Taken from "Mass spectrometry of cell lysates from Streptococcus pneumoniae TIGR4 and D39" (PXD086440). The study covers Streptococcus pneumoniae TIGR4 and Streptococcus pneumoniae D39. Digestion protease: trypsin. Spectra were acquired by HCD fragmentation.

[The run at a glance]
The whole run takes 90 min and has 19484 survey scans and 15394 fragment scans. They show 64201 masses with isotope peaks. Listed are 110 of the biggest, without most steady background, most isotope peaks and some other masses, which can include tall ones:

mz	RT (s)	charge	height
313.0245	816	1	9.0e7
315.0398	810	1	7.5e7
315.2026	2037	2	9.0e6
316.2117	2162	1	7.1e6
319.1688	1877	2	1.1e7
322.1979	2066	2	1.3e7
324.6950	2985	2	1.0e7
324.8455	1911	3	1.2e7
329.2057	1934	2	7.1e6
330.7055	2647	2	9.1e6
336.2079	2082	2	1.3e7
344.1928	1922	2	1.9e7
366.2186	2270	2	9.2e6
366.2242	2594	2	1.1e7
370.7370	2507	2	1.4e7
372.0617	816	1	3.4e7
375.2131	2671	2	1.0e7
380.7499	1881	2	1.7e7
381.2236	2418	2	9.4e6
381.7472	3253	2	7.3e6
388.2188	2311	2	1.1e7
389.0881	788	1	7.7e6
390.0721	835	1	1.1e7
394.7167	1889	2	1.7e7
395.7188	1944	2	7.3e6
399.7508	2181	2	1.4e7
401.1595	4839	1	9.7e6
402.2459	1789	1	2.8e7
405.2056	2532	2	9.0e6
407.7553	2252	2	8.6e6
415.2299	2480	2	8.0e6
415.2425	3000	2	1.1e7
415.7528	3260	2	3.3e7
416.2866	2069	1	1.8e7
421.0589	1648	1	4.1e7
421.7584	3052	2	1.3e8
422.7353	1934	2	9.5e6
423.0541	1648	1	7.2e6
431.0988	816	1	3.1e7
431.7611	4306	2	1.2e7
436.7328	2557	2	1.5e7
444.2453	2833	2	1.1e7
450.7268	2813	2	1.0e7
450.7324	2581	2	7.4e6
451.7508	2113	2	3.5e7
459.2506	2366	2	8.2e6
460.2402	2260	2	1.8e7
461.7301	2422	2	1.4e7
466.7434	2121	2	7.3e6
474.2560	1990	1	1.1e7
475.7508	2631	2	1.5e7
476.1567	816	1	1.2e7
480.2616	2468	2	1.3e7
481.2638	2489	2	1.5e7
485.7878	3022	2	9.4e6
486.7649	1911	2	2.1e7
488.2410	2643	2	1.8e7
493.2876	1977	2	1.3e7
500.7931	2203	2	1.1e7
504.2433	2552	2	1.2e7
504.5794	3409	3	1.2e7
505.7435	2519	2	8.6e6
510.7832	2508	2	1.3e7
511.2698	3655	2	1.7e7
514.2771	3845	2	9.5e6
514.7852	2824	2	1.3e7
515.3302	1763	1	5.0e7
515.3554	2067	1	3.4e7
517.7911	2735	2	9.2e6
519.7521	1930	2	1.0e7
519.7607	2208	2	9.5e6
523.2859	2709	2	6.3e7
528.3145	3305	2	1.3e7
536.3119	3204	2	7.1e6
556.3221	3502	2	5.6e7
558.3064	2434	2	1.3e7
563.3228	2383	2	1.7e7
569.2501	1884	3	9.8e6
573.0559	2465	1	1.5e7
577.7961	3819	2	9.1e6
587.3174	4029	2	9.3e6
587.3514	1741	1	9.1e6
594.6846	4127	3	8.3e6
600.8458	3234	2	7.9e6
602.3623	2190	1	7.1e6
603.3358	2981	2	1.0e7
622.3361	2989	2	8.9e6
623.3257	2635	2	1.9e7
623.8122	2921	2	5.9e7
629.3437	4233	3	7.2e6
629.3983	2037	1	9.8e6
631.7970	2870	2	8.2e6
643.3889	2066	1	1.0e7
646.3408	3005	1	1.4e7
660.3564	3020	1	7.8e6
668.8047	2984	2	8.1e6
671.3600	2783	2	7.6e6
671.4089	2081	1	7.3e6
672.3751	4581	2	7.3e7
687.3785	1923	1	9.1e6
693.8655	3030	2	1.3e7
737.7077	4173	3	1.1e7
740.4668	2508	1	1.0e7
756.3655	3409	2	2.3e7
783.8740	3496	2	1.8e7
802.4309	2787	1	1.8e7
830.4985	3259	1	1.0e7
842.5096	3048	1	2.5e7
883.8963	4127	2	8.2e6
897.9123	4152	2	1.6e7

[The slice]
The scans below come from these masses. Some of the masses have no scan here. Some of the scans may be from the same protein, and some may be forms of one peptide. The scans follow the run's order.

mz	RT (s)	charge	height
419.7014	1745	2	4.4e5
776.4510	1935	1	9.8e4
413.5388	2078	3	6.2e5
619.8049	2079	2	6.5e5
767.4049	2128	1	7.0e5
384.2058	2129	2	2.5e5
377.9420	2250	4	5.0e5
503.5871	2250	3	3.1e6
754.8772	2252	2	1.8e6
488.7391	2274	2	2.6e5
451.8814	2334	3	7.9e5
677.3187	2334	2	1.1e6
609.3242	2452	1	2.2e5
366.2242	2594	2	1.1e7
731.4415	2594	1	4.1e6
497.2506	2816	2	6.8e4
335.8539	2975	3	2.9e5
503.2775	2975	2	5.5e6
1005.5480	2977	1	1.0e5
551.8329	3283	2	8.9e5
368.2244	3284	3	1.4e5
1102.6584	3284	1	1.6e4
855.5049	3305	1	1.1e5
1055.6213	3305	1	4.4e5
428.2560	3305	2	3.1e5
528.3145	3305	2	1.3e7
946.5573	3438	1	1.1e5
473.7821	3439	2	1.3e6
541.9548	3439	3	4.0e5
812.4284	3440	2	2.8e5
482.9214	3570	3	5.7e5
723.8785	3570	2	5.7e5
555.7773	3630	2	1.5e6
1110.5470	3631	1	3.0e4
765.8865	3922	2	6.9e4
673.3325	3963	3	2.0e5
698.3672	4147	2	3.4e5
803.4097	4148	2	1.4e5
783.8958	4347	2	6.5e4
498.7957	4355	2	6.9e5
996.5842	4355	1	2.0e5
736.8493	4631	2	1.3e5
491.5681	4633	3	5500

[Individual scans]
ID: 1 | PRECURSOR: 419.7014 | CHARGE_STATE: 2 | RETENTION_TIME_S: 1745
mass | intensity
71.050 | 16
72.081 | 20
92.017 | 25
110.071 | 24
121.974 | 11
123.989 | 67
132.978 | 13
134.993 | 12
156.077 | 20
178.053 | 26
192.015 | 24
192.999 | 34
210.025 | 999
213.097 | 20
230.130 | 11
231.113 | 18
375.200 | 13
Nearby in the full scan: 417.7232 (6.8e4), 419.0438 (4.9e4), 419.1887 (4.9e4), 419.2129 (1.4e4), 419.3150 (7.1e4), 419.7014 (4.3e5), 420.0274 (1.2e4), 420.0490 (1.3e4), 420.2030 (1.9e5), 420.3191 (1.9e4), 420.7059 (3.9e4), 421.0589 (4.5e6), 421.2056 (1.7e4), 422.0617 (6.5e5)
Peak identities: imm(V) (72.08), imm(H) (110.07), y1 (156.08), y2 (213.10), b3 (375.20)
Ranked matches: {"QFVNHGH": "30%", "none of these": "70%"}

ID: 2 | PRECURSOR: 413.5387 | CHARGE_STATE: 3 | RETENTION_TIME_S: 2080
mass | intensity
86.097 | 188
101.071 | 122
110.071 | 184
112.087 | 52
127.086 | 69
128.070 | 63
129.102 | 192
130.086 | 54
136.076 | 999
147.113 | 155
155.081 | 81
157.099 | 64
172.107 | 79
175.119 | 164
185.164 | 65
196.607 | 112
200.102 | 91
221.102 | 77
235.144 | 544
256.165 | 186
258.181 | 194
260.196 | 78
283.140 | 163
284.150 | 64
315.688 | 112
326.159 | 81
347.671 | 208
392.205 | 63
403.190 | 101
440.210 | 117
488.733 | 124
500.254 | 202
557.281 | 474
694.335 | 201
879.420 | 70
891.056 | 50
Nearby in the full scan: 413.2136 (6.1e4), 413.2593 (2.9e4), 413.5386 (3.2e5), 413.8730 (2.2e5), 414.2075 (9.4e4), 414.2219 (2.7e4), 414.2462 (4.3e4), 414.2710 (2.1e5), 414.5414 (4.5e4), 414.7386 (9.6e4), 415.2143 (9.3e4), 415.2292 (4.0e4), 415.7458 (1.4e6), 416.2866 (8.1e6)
Peak identities: imm(Q) (101.07), imm(H) (110.07), imm(R-NH3) (112.09), int(PG-CO) (127.09), imm(Y) (136.08), int(PG) (155.08), y1 (175.12), a2 (235.14), int(PGQ) (283.14), y9+++ (326.16), y6++ (347.67), y7-NH3++ (403.19), y8++ (440.21), y9++ (488.73), y4 (500.25), y5 (557.28), y6 (694.34), y8 (879.42)
Ranked matches: {"YVPGQHGPNNR": "99%"}

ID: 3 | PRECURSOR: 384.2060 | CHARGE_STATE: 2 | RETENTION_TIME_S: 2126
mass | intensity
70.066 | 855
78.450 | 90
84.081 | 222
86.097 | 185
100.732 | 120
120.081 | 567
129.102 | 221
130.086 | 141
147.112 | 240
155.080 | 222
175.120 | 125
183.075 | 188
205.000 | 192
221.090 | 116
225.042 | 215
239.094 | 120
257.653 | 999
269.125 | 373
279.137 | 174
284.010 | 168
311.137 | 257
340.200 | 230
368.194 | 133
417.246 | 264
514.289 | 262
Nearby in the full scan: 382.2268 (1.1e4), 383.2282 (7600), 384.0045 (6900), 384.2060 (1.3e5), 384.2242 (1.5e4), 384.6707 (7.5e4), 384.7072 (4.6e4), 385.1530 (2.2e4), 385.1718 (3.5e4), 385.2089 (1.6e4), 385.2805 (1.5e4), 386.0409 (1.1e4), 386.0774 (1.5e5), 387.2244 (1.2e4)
Peak identities: imm(P) (70.07), imm(K-NH3) (84.08), y1-H2O (129.10), y1-NH3 (130.09), y1 (147.11), a2 (155.08), b2 (183.08), y5++ (257.65), int(PGN) (269.13), int(PGNV) (368.19), y4 (417.25), y5 (514.29)
Ranked matches: {"[Gln->pyro-Glu]-QAAPGNVK": "95%"}

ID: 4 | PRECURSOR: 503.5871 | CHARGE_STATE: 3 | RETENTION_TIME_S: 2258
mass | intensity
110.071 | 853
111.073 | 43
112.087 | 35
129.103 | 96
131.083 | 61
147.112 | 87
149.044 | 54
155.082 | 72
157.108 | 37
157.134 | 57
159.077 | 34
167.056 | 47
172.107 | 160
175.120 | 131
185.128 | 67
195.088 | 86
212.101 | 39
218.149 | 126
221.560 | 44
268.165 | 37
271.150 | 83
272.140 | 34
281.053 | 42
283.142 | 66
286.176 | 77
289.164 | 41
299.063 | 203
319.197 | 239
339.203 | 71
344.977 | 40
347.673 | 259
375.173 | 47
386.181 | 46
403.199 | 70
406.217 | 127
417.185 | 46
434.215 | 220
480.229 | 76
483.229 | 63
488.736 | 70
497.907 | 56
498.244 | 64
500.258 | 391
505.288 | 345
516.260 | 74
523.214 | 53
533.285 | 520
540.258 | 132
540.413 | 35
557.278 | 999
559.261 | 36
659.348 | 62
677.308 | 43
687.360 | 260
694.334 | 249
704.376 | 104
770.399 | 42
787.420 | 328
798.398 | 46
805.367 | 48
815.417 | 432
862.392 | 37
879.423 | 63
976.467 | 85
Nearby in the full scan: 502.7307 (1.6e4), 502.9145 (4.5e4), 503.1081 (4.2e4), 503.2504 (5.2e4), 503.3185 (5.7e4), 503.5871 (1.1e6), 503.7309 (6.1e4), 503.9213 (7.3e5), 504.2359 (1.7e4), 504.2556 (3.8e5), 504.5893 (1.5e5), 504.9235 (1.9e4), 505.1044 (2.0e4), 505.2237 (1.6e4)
Relative to scan 2, this peptide measures about 270.15 Da heavier. Recurring here: that scan's y1, y4, y5, y6, y6++, y8 and y9++.
Peak identities: imm(H) (110.07), imm(H) iso1 (111.07), imm(R-NH3) (112.09), int(PG) (155.08), y1-H2O (157.11), y1 (175.12), int(HG) (195.09), b2 (271.15), y2-NH3 (272.14), int(PGQ) (283.14), y2 (289.16), y6++ (347.67), y3-NH3 (386.18), y3 (403.20), a3 (406.22), b3-NH3 (417.19), b3 (434.22), y9-NH3++ (480.23), y4-NH3 (483.23), y9++ (488.74), precursor-NH3+++ (497.91), precursor-NH3+++ iso1 (498.24), y4 (500.26), a4 (505.29), b4-NH3 (516.26), b4 (533.29), y5-NH3 (540.26), y5 (557.28), y6-NH3 (677.31), b6 (687.36), y6 (694.33), a7 (787.42), b7-NH3 (798.40), y7-NH3 (805.37), b7 (815.42), y8-NH3 (862.39), y8 (879.42), y9 (976.47)
Ranked matches: {"RNYVPGQHGPNNR": "99%"}

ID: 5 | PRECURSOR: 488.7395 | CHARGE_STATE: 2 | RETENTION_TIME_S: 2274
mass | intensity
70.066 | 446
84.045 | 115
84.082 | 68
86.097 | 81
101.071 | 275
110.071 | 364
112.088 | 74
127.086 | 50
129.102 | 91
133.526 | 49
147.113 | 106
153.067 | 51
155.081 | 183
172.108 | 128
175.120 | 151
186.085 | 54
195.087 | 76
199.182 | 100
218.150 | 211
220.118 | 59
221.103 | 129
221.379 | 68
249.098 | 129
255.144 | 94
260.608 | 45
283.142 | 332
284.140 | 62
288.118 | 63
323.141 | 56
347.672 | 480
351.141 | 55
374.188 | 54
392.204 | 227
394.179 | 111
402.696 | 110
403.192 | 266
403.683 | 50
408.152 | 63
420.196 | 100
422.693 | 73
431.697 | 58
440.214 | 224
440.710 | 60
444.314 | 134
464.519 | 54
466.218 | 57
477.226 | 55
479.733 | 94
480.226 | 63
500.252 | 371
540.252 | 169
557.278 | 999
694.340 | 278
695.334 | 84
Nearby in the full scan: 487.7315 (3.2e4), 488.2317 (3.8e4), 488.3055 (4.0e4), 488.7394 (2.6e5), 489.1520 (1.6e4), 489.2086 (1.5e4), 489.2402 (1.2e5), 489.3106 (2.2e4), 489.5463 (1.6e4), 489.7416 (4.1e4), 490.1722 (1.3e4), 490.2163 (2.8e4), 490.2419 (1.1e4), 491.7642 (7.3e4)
Relative to scan 2, the neutral mass is about 262.13 Da lighter. Shared peaks include that scan's y1, y4, y5, y6, y6++ and y8++.
Peak identities: imm(P) (70.07), imm(Q-NH3) (84.05), imm(Q) (101.07), imm(H) (110.07), imm(R-NH3) (112.09), a2 (127.09), b2 (155.08), y1 (175.12), int(HG) (195.09), a3 (255.14), b3 (283.14), y6++ (347.67), a4 (392.20), y7-NH3++ (403.19), b4 (420.20), y8-NH3++ (431.70), y8++ (440.21), b5 (477.23), precursor-H2O++ (479.73), precursor-NH3++ (480.23), y4 (500.25), y5-NH3 (540.25), y5 (557.28), y6 (694.34)
Ranked matches: {"PGQHGPNNR": "99%"}

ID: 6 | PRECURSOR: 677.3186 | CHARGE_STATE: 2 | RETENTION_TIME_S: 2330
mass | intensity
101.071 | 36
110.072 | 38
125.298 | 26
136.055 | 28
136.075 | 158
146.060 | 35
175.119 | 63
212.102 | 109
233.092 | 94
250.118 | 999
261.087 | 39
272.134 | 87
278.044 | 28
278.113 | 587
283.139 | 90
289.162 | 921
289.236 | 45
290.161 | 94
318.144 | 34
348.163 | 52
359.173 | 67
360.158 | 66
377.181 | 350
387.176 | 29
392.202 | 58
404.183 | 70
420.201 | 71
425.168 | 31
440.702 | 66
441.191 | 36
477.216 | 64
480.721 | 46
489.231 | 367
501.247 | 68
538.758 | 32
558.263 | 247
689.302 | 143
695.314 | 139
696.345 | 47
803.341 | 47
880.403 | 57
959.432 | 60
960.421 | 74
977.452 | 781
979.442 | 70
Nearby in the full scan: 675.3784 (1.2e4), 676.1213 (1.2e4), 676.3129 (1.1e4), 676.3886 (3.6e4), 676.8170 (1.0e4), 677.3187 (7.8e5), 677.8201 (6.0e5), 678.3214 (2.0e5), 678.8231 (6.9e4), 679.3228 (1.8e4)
Peak identities: imm(Q) (101.07), imm(H) (110.07), imm(Y) (136.08), y1 (175.12), a2 (250.12), b2-NH3 (261.09), y2-NH3 (272.13), b2 (278.11), int(PGQ) (283.14), y2 (289.16), y6++ (348.16), b3-H2O (359.17), b3-NH3 (360.16), b3 (377.18), y3 (404.18), int(PGQH) (420.20), y8++ (440.70), int(PGQHG) (477.22), y9-NH3++ (480.72), y9++ (489.23), y4 (501.25), y10++ (538.76), y5 (558.26), y6 (695.31), y8 (880.40), y9-NH3 (960.42), y9 (977.45)
Ranked matches: {"NYVPGQHGPN[Deamidated]NR": "99%"}

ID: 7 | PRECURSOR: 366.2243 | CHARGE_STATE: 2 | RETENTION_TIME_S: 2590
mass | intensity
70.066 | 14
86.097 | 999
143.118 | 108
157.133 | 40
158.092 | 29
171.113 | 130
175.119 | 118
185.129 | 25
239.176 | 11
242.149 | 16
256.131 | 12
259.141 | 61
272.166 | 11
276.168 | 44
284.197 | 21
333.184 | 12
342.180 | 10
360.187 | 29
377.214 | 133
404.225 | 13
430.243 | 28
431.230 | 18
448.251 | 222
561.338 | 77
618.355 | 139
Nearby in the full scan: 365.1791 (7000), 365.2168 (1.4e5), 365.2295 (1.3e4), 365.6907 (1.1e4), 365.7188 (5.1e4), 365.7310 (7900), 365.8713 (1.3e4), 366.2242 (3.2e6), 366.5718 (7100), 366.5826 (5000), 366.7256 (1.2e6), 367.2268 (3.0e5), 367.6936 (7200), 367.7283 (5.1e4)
Peak identities: imm(L/I) (86.10), a2 (143.12), int(LA-CO) (157.13), y1-NH3 (158.09), b2 (171.11), y1 (175.12), int(LA) (185.13), int(GLA) (242.15), y2-NH3 (259.14), y5-H2O++ (272.17), y2 (276.17), b3 (284.20), y3-NH3 (360.19), y3 (377.21), y4-H2O (430.24), y4-NH3 (431.23), y4 (448.25), y5 (561.34), y6 (618.36)
Ranked matches: {"LGLATTR": "99%"}

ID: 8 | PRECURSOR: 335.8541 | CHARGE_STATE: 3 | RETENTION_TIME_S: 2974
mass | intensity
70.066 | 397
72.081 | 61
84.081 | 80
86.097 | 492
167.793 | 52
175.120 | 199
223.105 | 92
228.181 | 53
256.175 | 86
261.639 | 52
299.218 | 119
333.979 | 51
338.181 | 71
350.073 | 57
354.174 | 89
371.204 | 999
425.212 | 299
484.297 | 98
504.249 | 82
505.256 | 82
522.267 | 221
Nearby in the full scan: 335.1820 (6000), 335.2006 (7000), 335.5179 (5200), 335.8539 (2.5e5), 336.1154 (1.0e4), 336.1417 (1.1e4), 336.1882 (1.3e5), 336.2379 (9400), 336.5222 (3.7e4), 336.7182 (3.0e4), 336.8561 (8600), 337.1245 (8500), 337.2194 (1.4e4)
Peak identities: imm(P) (70.07), imm(V) (72.08), imm(L/I) (86.10), y1 (175.12), a2 (228.18), b2 (256.18), y4++ (261.64), y2 (338.18), b3-NH3 (354.17), b3 (371.20), y3 (425.21), b4 (484.30), y4-H2O (504.25), y4 (522.27)
Ranked matches: {"RVDIPSYR": "99%"}

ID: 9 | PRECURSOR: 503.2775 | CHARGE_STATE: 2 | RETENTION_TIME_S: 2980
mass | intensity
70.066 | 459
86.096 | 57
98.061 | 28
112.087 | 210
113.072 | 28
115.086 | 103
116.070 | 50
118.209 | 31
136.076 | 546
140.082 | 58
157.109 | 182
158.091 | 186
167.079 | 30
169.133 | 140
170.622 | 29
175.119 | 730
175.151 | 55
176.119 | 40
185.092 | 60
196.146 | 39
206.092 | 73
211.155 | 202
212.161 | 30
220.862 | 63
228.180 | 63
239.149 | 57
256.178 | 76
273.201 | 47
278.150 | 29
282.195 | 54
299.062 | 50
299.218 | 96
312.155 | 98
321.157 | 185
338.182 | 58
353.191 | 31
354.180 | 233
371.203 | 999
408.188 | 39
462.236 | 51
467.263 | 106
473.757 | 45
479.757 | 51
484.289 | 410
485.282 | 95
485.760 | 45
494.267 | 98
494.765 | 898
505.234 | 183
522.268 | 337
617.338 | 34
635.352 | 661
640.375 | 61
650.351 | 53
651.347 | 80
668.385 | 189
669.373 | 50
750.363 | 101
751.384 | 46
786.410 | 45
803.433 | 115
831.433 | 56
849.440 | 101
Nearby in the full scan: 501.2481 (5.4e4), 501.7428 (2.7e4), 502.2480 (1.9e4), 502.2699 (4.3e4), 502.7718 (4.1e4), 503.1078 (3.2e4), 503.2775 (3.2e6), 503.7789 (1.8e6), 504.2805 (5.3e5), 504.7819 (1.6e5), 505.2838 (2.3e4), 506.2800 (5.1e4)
Same neutral mass as scan 8, at another charge and at about the same time. Shared peaks include that scan's b2, b3, b4, y1, y2 and y4.
Peak identities: imm(P) (70.07), imm(L/I) (86.10), imm(R-NH3) (112.09), imm(Y) (136.08), y1-H2O (157.11), y1-NH3 (158.09), y1 (175.12), int(PS) (185.09), a2 (228.18), b2-NH3 (239.15), b2 (256.18), y2-NH3 (321.16), y2 (338.18), b3-H2O (353.19), b3-NH3 (354.18), b3 (371.20), y3-NH3 (408.19), b4-NH3 (467.26), b4 (484.29), precursor-H2O++ (494.27), precursor-NH3++ (494.77), y4-NH3 (505.23), y4 (522.27), y5-H2O (617.34), y5 (635.35), b6-NH3 (651.35), b7 (831.43), y7 (849.44)
Ranked matches: {"RVDIPSYR": "99%"}

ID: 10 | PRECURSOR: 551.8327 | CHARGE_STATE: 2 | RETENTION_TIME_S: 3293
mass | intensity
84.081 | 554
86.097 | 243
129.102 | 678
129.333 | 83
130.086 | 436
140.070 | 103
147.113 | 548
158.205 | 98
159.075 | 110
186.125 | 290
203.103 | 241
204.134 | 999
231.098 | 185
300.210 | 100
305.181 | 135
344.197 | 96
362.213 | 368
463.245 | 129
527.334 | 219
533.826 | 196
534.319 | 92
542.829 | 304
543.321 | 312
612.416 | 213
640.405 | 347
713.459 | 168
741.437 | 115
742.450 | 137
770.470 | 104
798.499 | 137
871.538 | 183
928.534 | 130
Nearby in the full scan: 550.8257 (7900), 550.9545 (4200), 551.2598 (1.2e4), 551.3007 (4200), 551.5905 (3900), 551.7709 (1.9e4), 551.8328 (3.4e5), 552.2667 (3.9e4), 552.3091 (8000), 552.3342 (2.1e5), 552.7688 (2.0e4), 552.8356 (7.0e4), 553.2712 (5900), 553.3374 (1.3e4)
Peak identities: imm(K-NH3) (84.08), imm(L/I) (86.10), y1-H2O (129.10), y1-NH3 (130.09), y1 (147.11), int(TG) (159.08), y2-H2O (186.13), y2 (204.13), y3 (305.18), y4-H2O (344.20), y5 (463.25), b5 (527.33), precursor-H2O++ (542.83), precursor-NH3++ (543.32), a6 (612.42), b6 (640.41), b8 (798.50), y10-H2O (928.53)
Ranked matches: {"RLGLSLTGTGK": "99%"}

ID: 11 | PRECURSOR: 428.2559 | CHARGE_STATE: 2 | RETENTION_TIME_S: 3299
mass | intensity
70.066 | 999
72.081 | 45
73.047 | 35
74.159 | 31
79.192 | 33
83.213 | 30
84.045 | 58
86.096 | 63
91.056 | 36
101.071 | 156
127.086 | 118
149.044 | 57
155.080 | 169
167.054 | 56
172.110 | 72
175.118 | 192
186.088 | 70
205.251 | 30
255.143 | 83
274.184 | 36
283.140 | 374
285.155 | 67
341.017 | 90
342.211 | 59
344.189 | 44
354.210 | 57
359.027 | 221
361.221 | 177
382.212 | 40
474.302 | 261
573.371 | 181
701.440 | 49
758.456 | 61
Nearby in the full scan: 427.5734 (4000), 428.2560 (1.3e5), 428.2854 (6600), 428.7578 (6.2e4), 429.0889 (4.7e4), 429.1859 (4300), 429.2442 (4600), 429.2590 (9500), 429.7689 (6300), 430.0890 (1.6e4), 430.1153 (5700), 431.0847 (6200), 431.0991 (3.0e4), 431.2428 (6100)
Peak identities: imm(P) (70.07), imm(V) (72.08), imm(Q-NH3) (84.05), imm(L/I) (86.10), imm(Q) (101.07), a2 (127.09), b2 (155.08), y1 (175.12), int(GQ) (186.09), a3 (255.14), y2 (274.18), b3 (283.14), int(GQV) (285.16), y6-H2O++ (342.21), y3-NH3 (344.19), y3 (361.22), b4 (382.21), y4 (474.30), y5 (573.37), y6 (701.44), y7 (758.46)
Ranked matches: {"PGQVISVR": "99%"}

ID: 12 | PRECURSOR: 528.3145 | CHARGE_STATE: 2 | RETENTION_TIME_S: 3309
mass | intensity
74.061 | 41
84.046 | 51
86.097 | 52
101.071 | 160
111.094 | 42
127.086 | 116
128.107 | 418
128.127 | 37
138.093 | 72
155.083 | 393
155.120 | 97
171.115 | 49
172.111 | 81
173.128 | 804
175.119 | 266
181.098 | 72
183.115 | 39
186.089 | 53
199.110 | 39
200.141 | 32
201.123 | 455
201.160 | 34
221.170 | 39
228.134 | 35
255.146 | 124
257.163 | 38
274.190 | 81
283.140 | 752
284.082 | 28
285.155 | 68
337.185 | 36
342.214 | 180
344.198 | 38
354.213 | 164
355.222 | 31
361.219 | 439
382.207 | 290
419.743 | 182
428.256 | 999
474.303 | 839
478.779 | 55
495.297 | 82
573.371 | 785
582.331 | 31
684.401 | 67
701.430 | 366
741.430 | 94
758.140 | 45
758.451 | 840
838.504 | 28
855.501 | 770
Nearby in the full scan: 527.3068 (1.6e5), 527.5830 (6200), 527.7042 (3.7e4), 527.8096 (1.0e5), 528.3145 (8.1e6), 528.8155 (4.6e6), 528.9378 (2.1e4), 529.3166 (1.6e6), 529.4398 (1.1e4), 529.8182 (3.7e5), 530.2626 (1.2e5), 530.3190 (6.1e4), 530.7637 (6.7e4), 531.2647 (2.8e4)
Against scan 11, the neutral mass is about 200.12 Da heavier. The two peak together, so the shorter may have broken off the longer in the ion source. Recurring here: that scan's y1, y2, y3, y4, y5, y6 and y7.
Peak identities: imm(Q-NH3) (84.05), imm(L/I) (86.10), imm(Q) (101.07), int(PG-CO) (127.09), int(PG) (155.08), a2 (173.13), y1 (175.12), b2-H2O (183.12), int(QV-CO) (200.14), b2 (201.12), int(QV) (228.13), y2-NH3 (257.16), y2 (274.19), int(PGQ) (283.14), int(GQV) (285.16), b4-H2O (337.19), y6-H2O++ (342.21), y3 (361.22), int(PGQV) (382.21), y8-NH3++ (419.74), y8++ (428.26), y4 (474.30), y9++ (478.78), y5 (573.37), y6-NH3 (684.40), y6 (701.43), y7-NH3 (741.43), y7 (758.45), y8 (855.50)
Ranked matches: {"VTPGQVISVR": "99%"}

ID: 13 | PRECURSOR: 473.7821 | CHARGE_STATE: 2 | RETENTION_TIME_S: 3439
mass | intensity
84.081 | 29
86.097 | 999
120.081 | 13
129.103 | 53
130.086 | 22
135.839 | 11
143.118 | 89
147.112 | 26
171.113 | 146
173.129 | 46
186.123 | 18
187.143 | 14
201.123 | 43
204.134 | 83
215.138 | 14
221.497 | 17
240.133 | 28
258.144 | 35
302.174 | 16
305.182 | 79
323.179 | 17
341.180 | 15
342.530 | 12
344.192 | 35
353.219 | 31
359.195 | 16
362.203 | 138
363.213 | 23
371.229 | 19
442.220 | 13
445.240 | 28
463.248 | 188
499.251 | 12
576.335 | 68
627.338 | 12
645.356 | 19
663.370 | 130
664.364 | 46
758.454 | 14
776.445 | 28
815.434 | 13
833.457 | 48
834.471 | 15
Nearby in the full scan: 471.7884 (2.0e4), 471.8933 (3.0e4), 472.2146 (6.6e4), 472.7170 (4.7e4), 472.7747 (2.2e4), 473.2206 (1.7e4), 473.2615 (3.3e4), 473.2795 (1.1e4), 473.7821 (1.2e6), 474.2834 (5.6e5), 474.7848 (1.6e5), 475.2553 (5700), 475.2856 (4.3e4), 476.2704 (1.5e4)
Relative to scan 10, the neutral mass is about 156.10 Da lighter. Recurring here: that scan's y1, y2, y3 and y5. Moved by the same mass: that scan's b5 to 371.23 (b4 here).
Peak identities: imm(K-NH3) (84.08), imm(L/I) (86.10), y1-H2O (129.10), y1-NH3 (130.09), a2 (143.12), y1 (147.11), b2 (171.11), int(LS-CO) (173.13), y2-H2O (186.12), int(LT-CO) (187.14), int(LS) (201.12), y2 (204.13), int(LT) (215.14), int(GLS-H2O) (240.13), int(GLS) (258.14), y3 (305.18), y7-H2O++ (323.18), y4-H2O (344.19), b4-H2O (353.22), int(SLTG) (359.20), y4 (362.20), b4 (371.23), y5-H2O (445.24), y5 (463.25), y6 (576.34), y7-H2O (645.36), y7 (663.37), y8 (776.45)
Ranked matches: {"LGLSLTGTGK": "99%"}

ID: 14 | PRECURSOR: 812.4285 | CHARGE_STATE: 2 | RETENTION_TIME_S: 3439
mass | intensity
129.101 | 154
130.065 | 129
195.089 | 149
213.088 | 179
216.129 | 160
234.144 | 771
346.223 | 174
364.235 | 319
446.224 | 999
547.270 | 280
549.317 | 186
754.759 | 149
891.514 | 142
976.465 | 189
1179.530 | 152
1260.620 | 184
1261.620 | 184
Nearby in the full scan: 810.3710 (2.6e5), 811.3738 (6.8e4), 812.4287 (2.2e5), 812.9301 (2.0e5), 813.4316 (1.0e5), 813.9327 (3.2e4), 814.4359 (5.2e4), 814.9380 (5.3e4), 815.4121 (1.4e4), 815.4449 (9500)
Peak identities: y1-H2O (129.10), int(HG) (195.09), int(PD) (213.09), y2 (234.14), b3-H2O (346.22), b3 (364.24), y4 (446.22), y5 (547.27), b5 (549.32), b9 (891.51), y9 (976.47), y12 (1260.62), y12 iso1 (1261.62)
Ranked matches: {"LLHGQVATAWTPDSK": "99%"}

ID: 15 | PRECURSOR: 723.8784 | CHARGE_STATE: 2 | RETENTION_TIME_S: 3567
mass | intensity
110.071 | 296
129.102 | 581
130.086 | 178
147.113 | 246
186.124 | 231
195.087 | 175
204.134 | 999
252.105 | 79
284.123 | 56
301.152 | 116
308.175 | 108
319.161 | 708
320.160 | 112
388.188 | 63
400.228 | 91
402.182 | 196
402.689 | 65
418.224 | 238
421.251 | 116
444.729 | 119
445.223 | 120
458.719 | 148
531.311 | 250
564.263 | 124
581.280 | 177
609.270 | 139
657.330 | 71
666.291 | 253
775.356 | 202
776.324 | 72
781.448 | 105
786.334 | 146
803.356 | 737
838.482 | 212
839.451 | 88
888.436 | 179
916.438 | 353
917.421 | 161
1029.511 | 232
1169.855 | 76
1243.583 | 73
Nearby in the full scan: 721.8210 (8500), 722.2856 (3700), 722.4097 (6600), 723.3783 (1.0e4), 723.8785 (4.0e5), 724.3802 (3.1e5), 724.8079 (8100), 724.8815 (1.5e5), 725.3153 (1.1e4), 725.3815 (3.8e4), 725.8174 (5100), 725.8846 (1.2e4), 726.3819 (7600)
Peak identities: imm(H) (110.07), y1-H2O (129.10), y1-NH3 (130.09), y1 (147.11), y2-H2O (186.12), int(HG) (195.09), y2 (204.13), y3-H2O (301.15), y3 (319.16), b7++ (402.18), y4 (418.22), int(GHIL) (421.25), b8++ (458.72), y5 (531.31), a5 (581.28), b5 (609.27), b6 (666.29), a7 (775.36), y7 (781.45), b7-NH3 (786.33), b7 (803.36), y8 (838.48), b8 (916.44), b9 (1029.51)
Ranked matches: {"[Gln->pyro-Glu]-QFVNHGHILVDGK": "99%"}

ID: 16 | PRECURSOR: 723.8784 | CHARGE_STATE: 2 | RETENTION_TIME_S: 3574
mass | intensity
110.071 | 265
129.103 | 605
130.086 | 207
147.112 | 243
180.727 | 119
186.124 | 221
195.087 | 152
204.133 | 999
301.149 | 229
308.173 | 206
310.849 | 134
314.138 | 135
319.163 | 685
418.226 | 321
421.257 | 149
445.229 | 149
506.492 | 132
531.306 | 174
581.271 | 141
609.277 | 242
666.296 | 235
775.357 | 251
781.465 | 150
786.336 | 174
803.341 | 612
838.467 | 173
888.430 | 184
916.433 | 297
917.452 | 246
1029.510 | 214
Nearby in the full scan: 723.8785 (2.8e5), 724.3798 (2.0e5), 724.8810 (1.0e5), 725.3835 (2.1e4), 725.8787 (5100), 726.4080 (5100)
The same precursor as scan 15 and at about the same time. The peaks in common include that scan's b9, y1, y2, y3, y4, y5, y7 and y8.
Peak identities: imm(H) (110.07), y1-H2O (129.10), y1-NH3 (130.09), y1 (147.11), y2-H2O (186.12), int(HG) (195.09), y2 (204.13), y3-H2O (301.15), int(GHI) (308.17), y3 (319.16), y4 (418.23), int(HGHI) (445.23), y5 (531.31), b5 (609.28), b6 (666.30), a7 (775.36), y7 (781.47), b7-NH3 (786.34), b7 (803.34), y8 (838.47), b8 (916.43), b9 (1029.51)
Ranked matches: {"[Gln->pyro-Glu]-QFVNHGHILVDGK": "99%"}

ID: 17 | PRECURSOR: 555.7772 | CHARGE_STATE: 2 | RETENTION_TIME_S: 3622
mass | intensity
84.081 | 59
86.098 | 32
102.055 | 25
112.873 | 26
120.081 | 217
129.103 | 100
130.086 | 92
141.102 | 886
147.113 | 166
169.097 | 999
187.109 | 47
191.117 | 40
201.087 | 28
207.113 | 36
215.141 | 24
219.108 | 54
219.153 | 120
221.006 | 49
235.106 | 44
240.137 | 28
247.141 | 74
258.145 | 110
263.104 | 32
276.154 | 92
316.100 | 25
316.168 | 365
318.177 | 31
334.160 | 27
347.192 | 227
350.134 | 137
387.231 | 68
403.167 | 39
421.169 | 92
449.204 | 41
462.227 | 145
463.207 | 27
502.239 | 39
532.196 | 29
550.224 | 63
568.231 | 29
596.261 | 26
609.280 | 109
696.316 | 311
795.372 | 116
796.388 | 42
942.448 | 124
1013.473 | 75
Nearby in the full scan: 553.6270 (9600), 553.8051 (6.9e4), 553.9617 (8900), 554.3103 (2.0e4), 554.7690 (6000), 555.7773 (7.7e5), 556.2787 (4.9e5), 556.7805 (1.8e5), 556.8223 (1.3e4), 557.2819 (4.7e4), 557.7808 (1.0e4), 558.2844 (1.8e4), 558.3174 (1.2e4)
Peak identities: imm(K-NH3) (84.08), imm(E) (102.06), imm(F) (120.08), y1-H2O (129.10), y1-NH3 (130.09), a2 (141.10), y1 (147.11), b2 (169.10), int(VS) (187.11), int(AE) (201.09), int(SF-CO) (207.11), int(SF) (235.11), int(FV) (247.14), y2-H2O (258.15), int(FD) (263.10), y2 (276.15), b3 (316.17), y3 (347.19), int(SFD) (350.13), int(SFDA) (421.17), int(VSFD) (449.20), y4 (462.23), y5 (609.28), y6 (696.32), y8 (942.45)
Ranked matches: {"PAFVSFDAEK": "99%"}

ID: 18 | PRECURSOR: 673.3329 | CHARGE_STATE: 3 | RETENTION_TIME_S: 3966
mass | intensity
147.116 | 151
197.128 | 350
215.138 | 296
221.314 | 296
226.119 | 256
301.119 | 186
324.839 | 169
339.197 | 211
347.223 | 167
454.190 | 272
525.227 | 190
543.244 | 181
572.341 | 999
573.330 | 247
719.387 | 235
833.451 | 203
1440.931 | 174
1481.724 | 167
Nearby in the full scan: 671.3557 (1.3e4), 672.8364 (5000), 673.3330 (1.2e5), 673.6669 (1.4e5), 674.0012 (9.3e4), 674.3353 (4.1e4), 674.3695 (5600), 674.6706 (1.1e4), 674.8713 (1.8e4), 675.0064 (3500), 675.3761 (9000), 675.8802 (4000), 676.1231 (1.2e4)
Peak identities: a2 (215.14), int(PQ) (226.12), y3 (347.22), b4-H2O (454.19), b5-H2O (525.23), b5 (543.24), y5 (572.34), y7 (833.45)
Ranked matches: {"ELNDALTNENANFPQLSK": "60%", "none of these": "40%"}

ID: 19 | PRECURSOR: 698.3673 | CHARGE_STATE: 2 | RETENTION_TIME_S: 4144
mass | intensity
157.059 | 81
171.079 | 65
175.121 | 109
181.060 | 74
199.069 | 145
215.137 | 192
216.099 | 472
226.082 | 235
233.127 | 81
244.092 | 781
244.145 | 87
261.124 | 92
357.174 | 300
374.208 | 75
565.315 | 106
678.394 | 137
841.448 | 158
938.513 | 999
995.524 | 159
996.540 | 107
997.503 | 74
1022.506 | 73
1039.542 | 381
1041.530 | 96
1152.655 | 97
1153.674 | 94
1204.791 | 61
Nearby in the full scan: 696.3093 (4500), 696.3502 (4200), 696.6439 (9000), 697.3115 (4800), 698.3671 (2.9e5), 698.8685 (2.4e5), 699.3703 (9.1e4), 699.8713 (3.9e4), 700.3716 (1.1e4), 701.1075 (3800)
Peak identities: y1 (175.12), int(IT) (215.14), a2 (216.10), b2-H2O (226.08), int(PY-CO) (233.13), b2 (244.09), int(PY) (261.12), b3 (357.17), int(PYL) (374.21), y4 (565.32), y5 (678.39), y6 (841.45), y7 (938.51), y8 (1039.54), y9 (1152.66)
Ranked matches: {"NEITPYLYNIR": "99%"}

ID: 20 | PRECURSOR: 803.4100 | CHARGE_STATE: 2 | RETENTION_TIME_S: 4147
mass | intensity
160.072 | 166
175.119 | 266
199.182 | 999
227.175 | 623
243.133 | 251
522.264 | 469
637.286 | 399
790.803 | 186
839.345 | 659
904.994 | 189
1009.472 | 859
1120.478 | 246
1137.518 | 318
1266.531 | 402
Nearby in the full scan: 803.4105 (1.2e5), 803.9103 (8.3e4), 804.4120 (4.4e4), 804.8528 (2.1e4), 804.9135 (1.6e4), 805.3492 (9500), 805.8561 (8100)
Peak identities: y1 (175.12), a2 (199.18), b2 (227.18), int(LE) (243.13), y4 (522.26), y5 (637.29), y7 (839.35), y9 (1009.47), y10-NH3 (1120.48), y10 (1137.52)
Ranked matches: {"LILEQGISDDAFER": "99%"}

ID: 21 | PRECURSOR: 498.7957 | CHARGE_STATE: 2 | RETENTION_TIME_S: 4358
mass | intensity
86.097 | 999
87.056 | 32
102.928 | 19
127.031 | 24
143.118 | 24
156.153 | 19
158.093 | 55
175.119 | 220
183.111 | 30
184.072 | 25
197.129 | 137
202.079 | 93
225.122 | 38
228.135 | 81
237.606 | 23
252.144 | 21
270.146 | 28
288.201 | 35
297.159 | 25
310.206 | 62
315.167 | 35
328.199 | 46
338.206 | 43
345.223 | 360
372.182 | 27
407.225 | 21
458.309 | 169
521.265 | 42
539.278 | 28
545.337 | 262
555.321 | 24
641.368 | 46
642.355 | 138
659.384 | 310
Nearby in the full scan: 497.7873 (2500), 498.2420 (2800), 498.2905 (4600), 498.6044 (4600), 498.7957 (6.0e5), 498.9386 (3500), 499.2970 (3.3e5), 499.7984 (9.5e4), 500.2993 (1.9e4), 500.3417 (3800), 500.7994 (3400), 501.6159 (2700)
Peak identities: imm(L/I) (86.10), y1-NH3 (158.09), y1 (175.12), b5++ (270.15), b3 (297.16), int(GKE) (315.17), y3-NH3 (328.20), y3 (345.22), y4 (458.31), b5-H2O (521.27), b5 (539.28)
Ranked matches: {"[Gln->pyro-Glu]-QGKELLVAR": "95%"}

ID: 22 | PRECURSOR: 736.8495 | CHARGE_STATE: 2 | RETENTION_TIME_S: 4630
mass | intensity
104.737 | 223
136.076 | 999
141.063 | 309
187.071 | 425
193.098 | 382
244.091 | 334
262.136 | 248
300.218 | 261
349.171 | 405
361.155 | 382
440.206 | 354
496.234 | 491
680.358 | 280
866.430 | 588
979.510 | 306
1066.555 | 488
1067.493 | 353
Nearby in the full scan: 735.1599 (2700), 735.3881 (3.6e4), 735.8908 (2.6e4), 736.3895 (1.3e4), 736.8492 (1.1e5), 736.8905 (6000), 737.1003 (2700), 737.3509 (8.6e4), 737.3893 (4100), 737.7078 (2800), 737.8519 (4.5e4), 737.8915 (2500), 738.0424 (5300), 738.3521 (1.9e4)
Peak identities: imm(Y) (136.08), b2 (187.07), b3 (244.09), y2 (262.14), y3 (349.17), y4 (496.23), y6 (680.36), y8 (866.43), y9 (979.51), y10 (1066.56)
Ranked matches: {"ADGYSLADALFSDK": "99%"}

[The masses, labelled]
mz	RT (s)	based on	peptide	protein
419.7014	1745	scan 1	QFVNHGH (only a guess)	rpsD, if the peptide is right
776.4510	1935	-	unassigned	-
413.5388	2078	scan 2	YVPGQHGPNNR	rpsD
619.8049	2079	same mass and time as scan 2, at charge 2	YVPGQHGPNNR	rpsD
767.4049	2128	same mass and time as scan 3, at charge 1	[Gln->pyro-Glu]-QAAPGNVK	manL
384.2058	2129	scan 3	[Gln->pyro-Glu]-QAAPGNVK	manL
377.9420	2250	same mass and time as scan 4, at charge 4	RNYVPGQHGPNNR	rpsD
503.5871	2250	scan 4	RNYVPGQHGPNNR	rpsD
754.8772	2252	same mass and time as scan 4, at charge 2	RNYVPGQHGPNNR	rpsD
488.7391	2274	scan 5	PGQHGPNNR	rpsD
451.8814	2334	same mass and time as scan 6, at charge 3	NYVPGQHGPN[Deamidated]NR	rpsD
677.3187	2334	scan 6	NYVPGQHGPN[Deamidated]NR	rpsD
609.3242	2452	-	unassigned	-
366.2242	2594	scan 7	LGLATTR	rpsD
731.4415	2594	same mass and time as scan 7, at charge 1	LGLATTR	rpsD
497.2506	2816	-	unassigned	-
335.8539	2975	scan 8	RVDIPSYR	rpsD
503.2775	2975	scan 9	RVDIPSYR	rpsD
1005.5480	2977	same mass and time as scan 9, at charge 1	RVDIPSYR	rpsD
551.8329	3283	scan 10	RLGLSLTGTGK	rpsD
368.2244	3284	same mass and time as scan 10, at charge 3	RLGLSLTGTGK	rpsD
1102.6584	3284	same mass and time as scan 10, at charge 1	RLGLSLTGTGK	rpsD
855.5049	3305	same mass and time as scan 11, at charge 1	PGQVISVR	rpsD
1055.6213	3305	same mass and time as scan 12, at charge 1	VTPGQVISVR	rpsD
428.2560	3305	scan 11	PGQVISVR	rpsD
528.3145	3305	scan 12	VTPGQVISVR	rpsD
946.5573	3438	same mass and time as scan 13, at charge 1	LGLSLTGTGK	rpsD
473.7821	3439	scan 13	LGLSLTGTGK	rpsD
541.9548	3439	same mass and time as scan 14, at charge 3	LLHGQVATAWTPDSK	manL
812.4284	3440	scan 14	LLHGQVATAWTPDSK	manL
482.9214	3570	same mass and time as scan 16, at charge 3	[Gln->pyro-Glu]-QFVNHGHILVDGK	rpsD
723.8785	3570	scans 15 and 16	[Gln->pyro-Glu]-QFVNHGHILVDGK	rpsD
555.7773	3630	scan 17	PAFVSFDAEK	rpsD
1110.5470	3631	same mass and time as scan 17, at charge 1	PAFVSFDAEK	rpsD
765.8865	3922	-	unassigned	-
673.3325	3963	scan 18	ELNDALTNENANFPQLSK (uncertain)	Peptidyl-prolyl cis-trans isomerase (A0A0H2UPH6), if the peptide is right
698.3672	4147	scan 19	NEITPYLYNIR	Peptidyl-prolyl cis-trans isomerase (A0A0H2UPH6)
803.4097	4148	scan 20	LILEQGISDDAFER	luxS
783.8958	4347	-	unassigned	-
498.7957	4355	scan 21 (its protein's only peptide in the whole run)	[Gln->pyro-Glu]-QGKELLVAR	Hyptothetic protein (A0A4J1TIP9) (rests on one peptide)
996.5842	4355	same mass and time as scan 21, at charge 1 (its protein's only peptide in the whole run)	[Gln->pyro-Glu]-QGKELLVAR	Hyptothetic protein (A0A4J1TIP9) (rests on one peptide)
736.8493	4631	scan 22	ADGYSLADALFSDK	Uncharacterized protein (A0A0H2URC5)
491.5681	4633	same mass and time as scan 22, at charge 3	ADGYSLADALFSDK	Uncharacterized protein (A0A0H2URC5)

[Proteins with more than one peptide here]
- Scans 2, 4, 5, 6, 7, 8, 9, 10, 11, 12, 13, 15, 16 and 17: 12 peptides of Small ribosomal subunit protein uS4 (rpsD, Q04MZ3). These scans cover residues 14-24, 29-41, 102-108, 113-143 and 163-172 of its 203 residues. Scan 1 may belong here too.
- Scans 3 and 14: 2 peptides of PTS system mannose-specific EIIAB component (manL, A0A0H2ZLY8). These scans cover residues 178-192 and 215-222 of its 329 residues.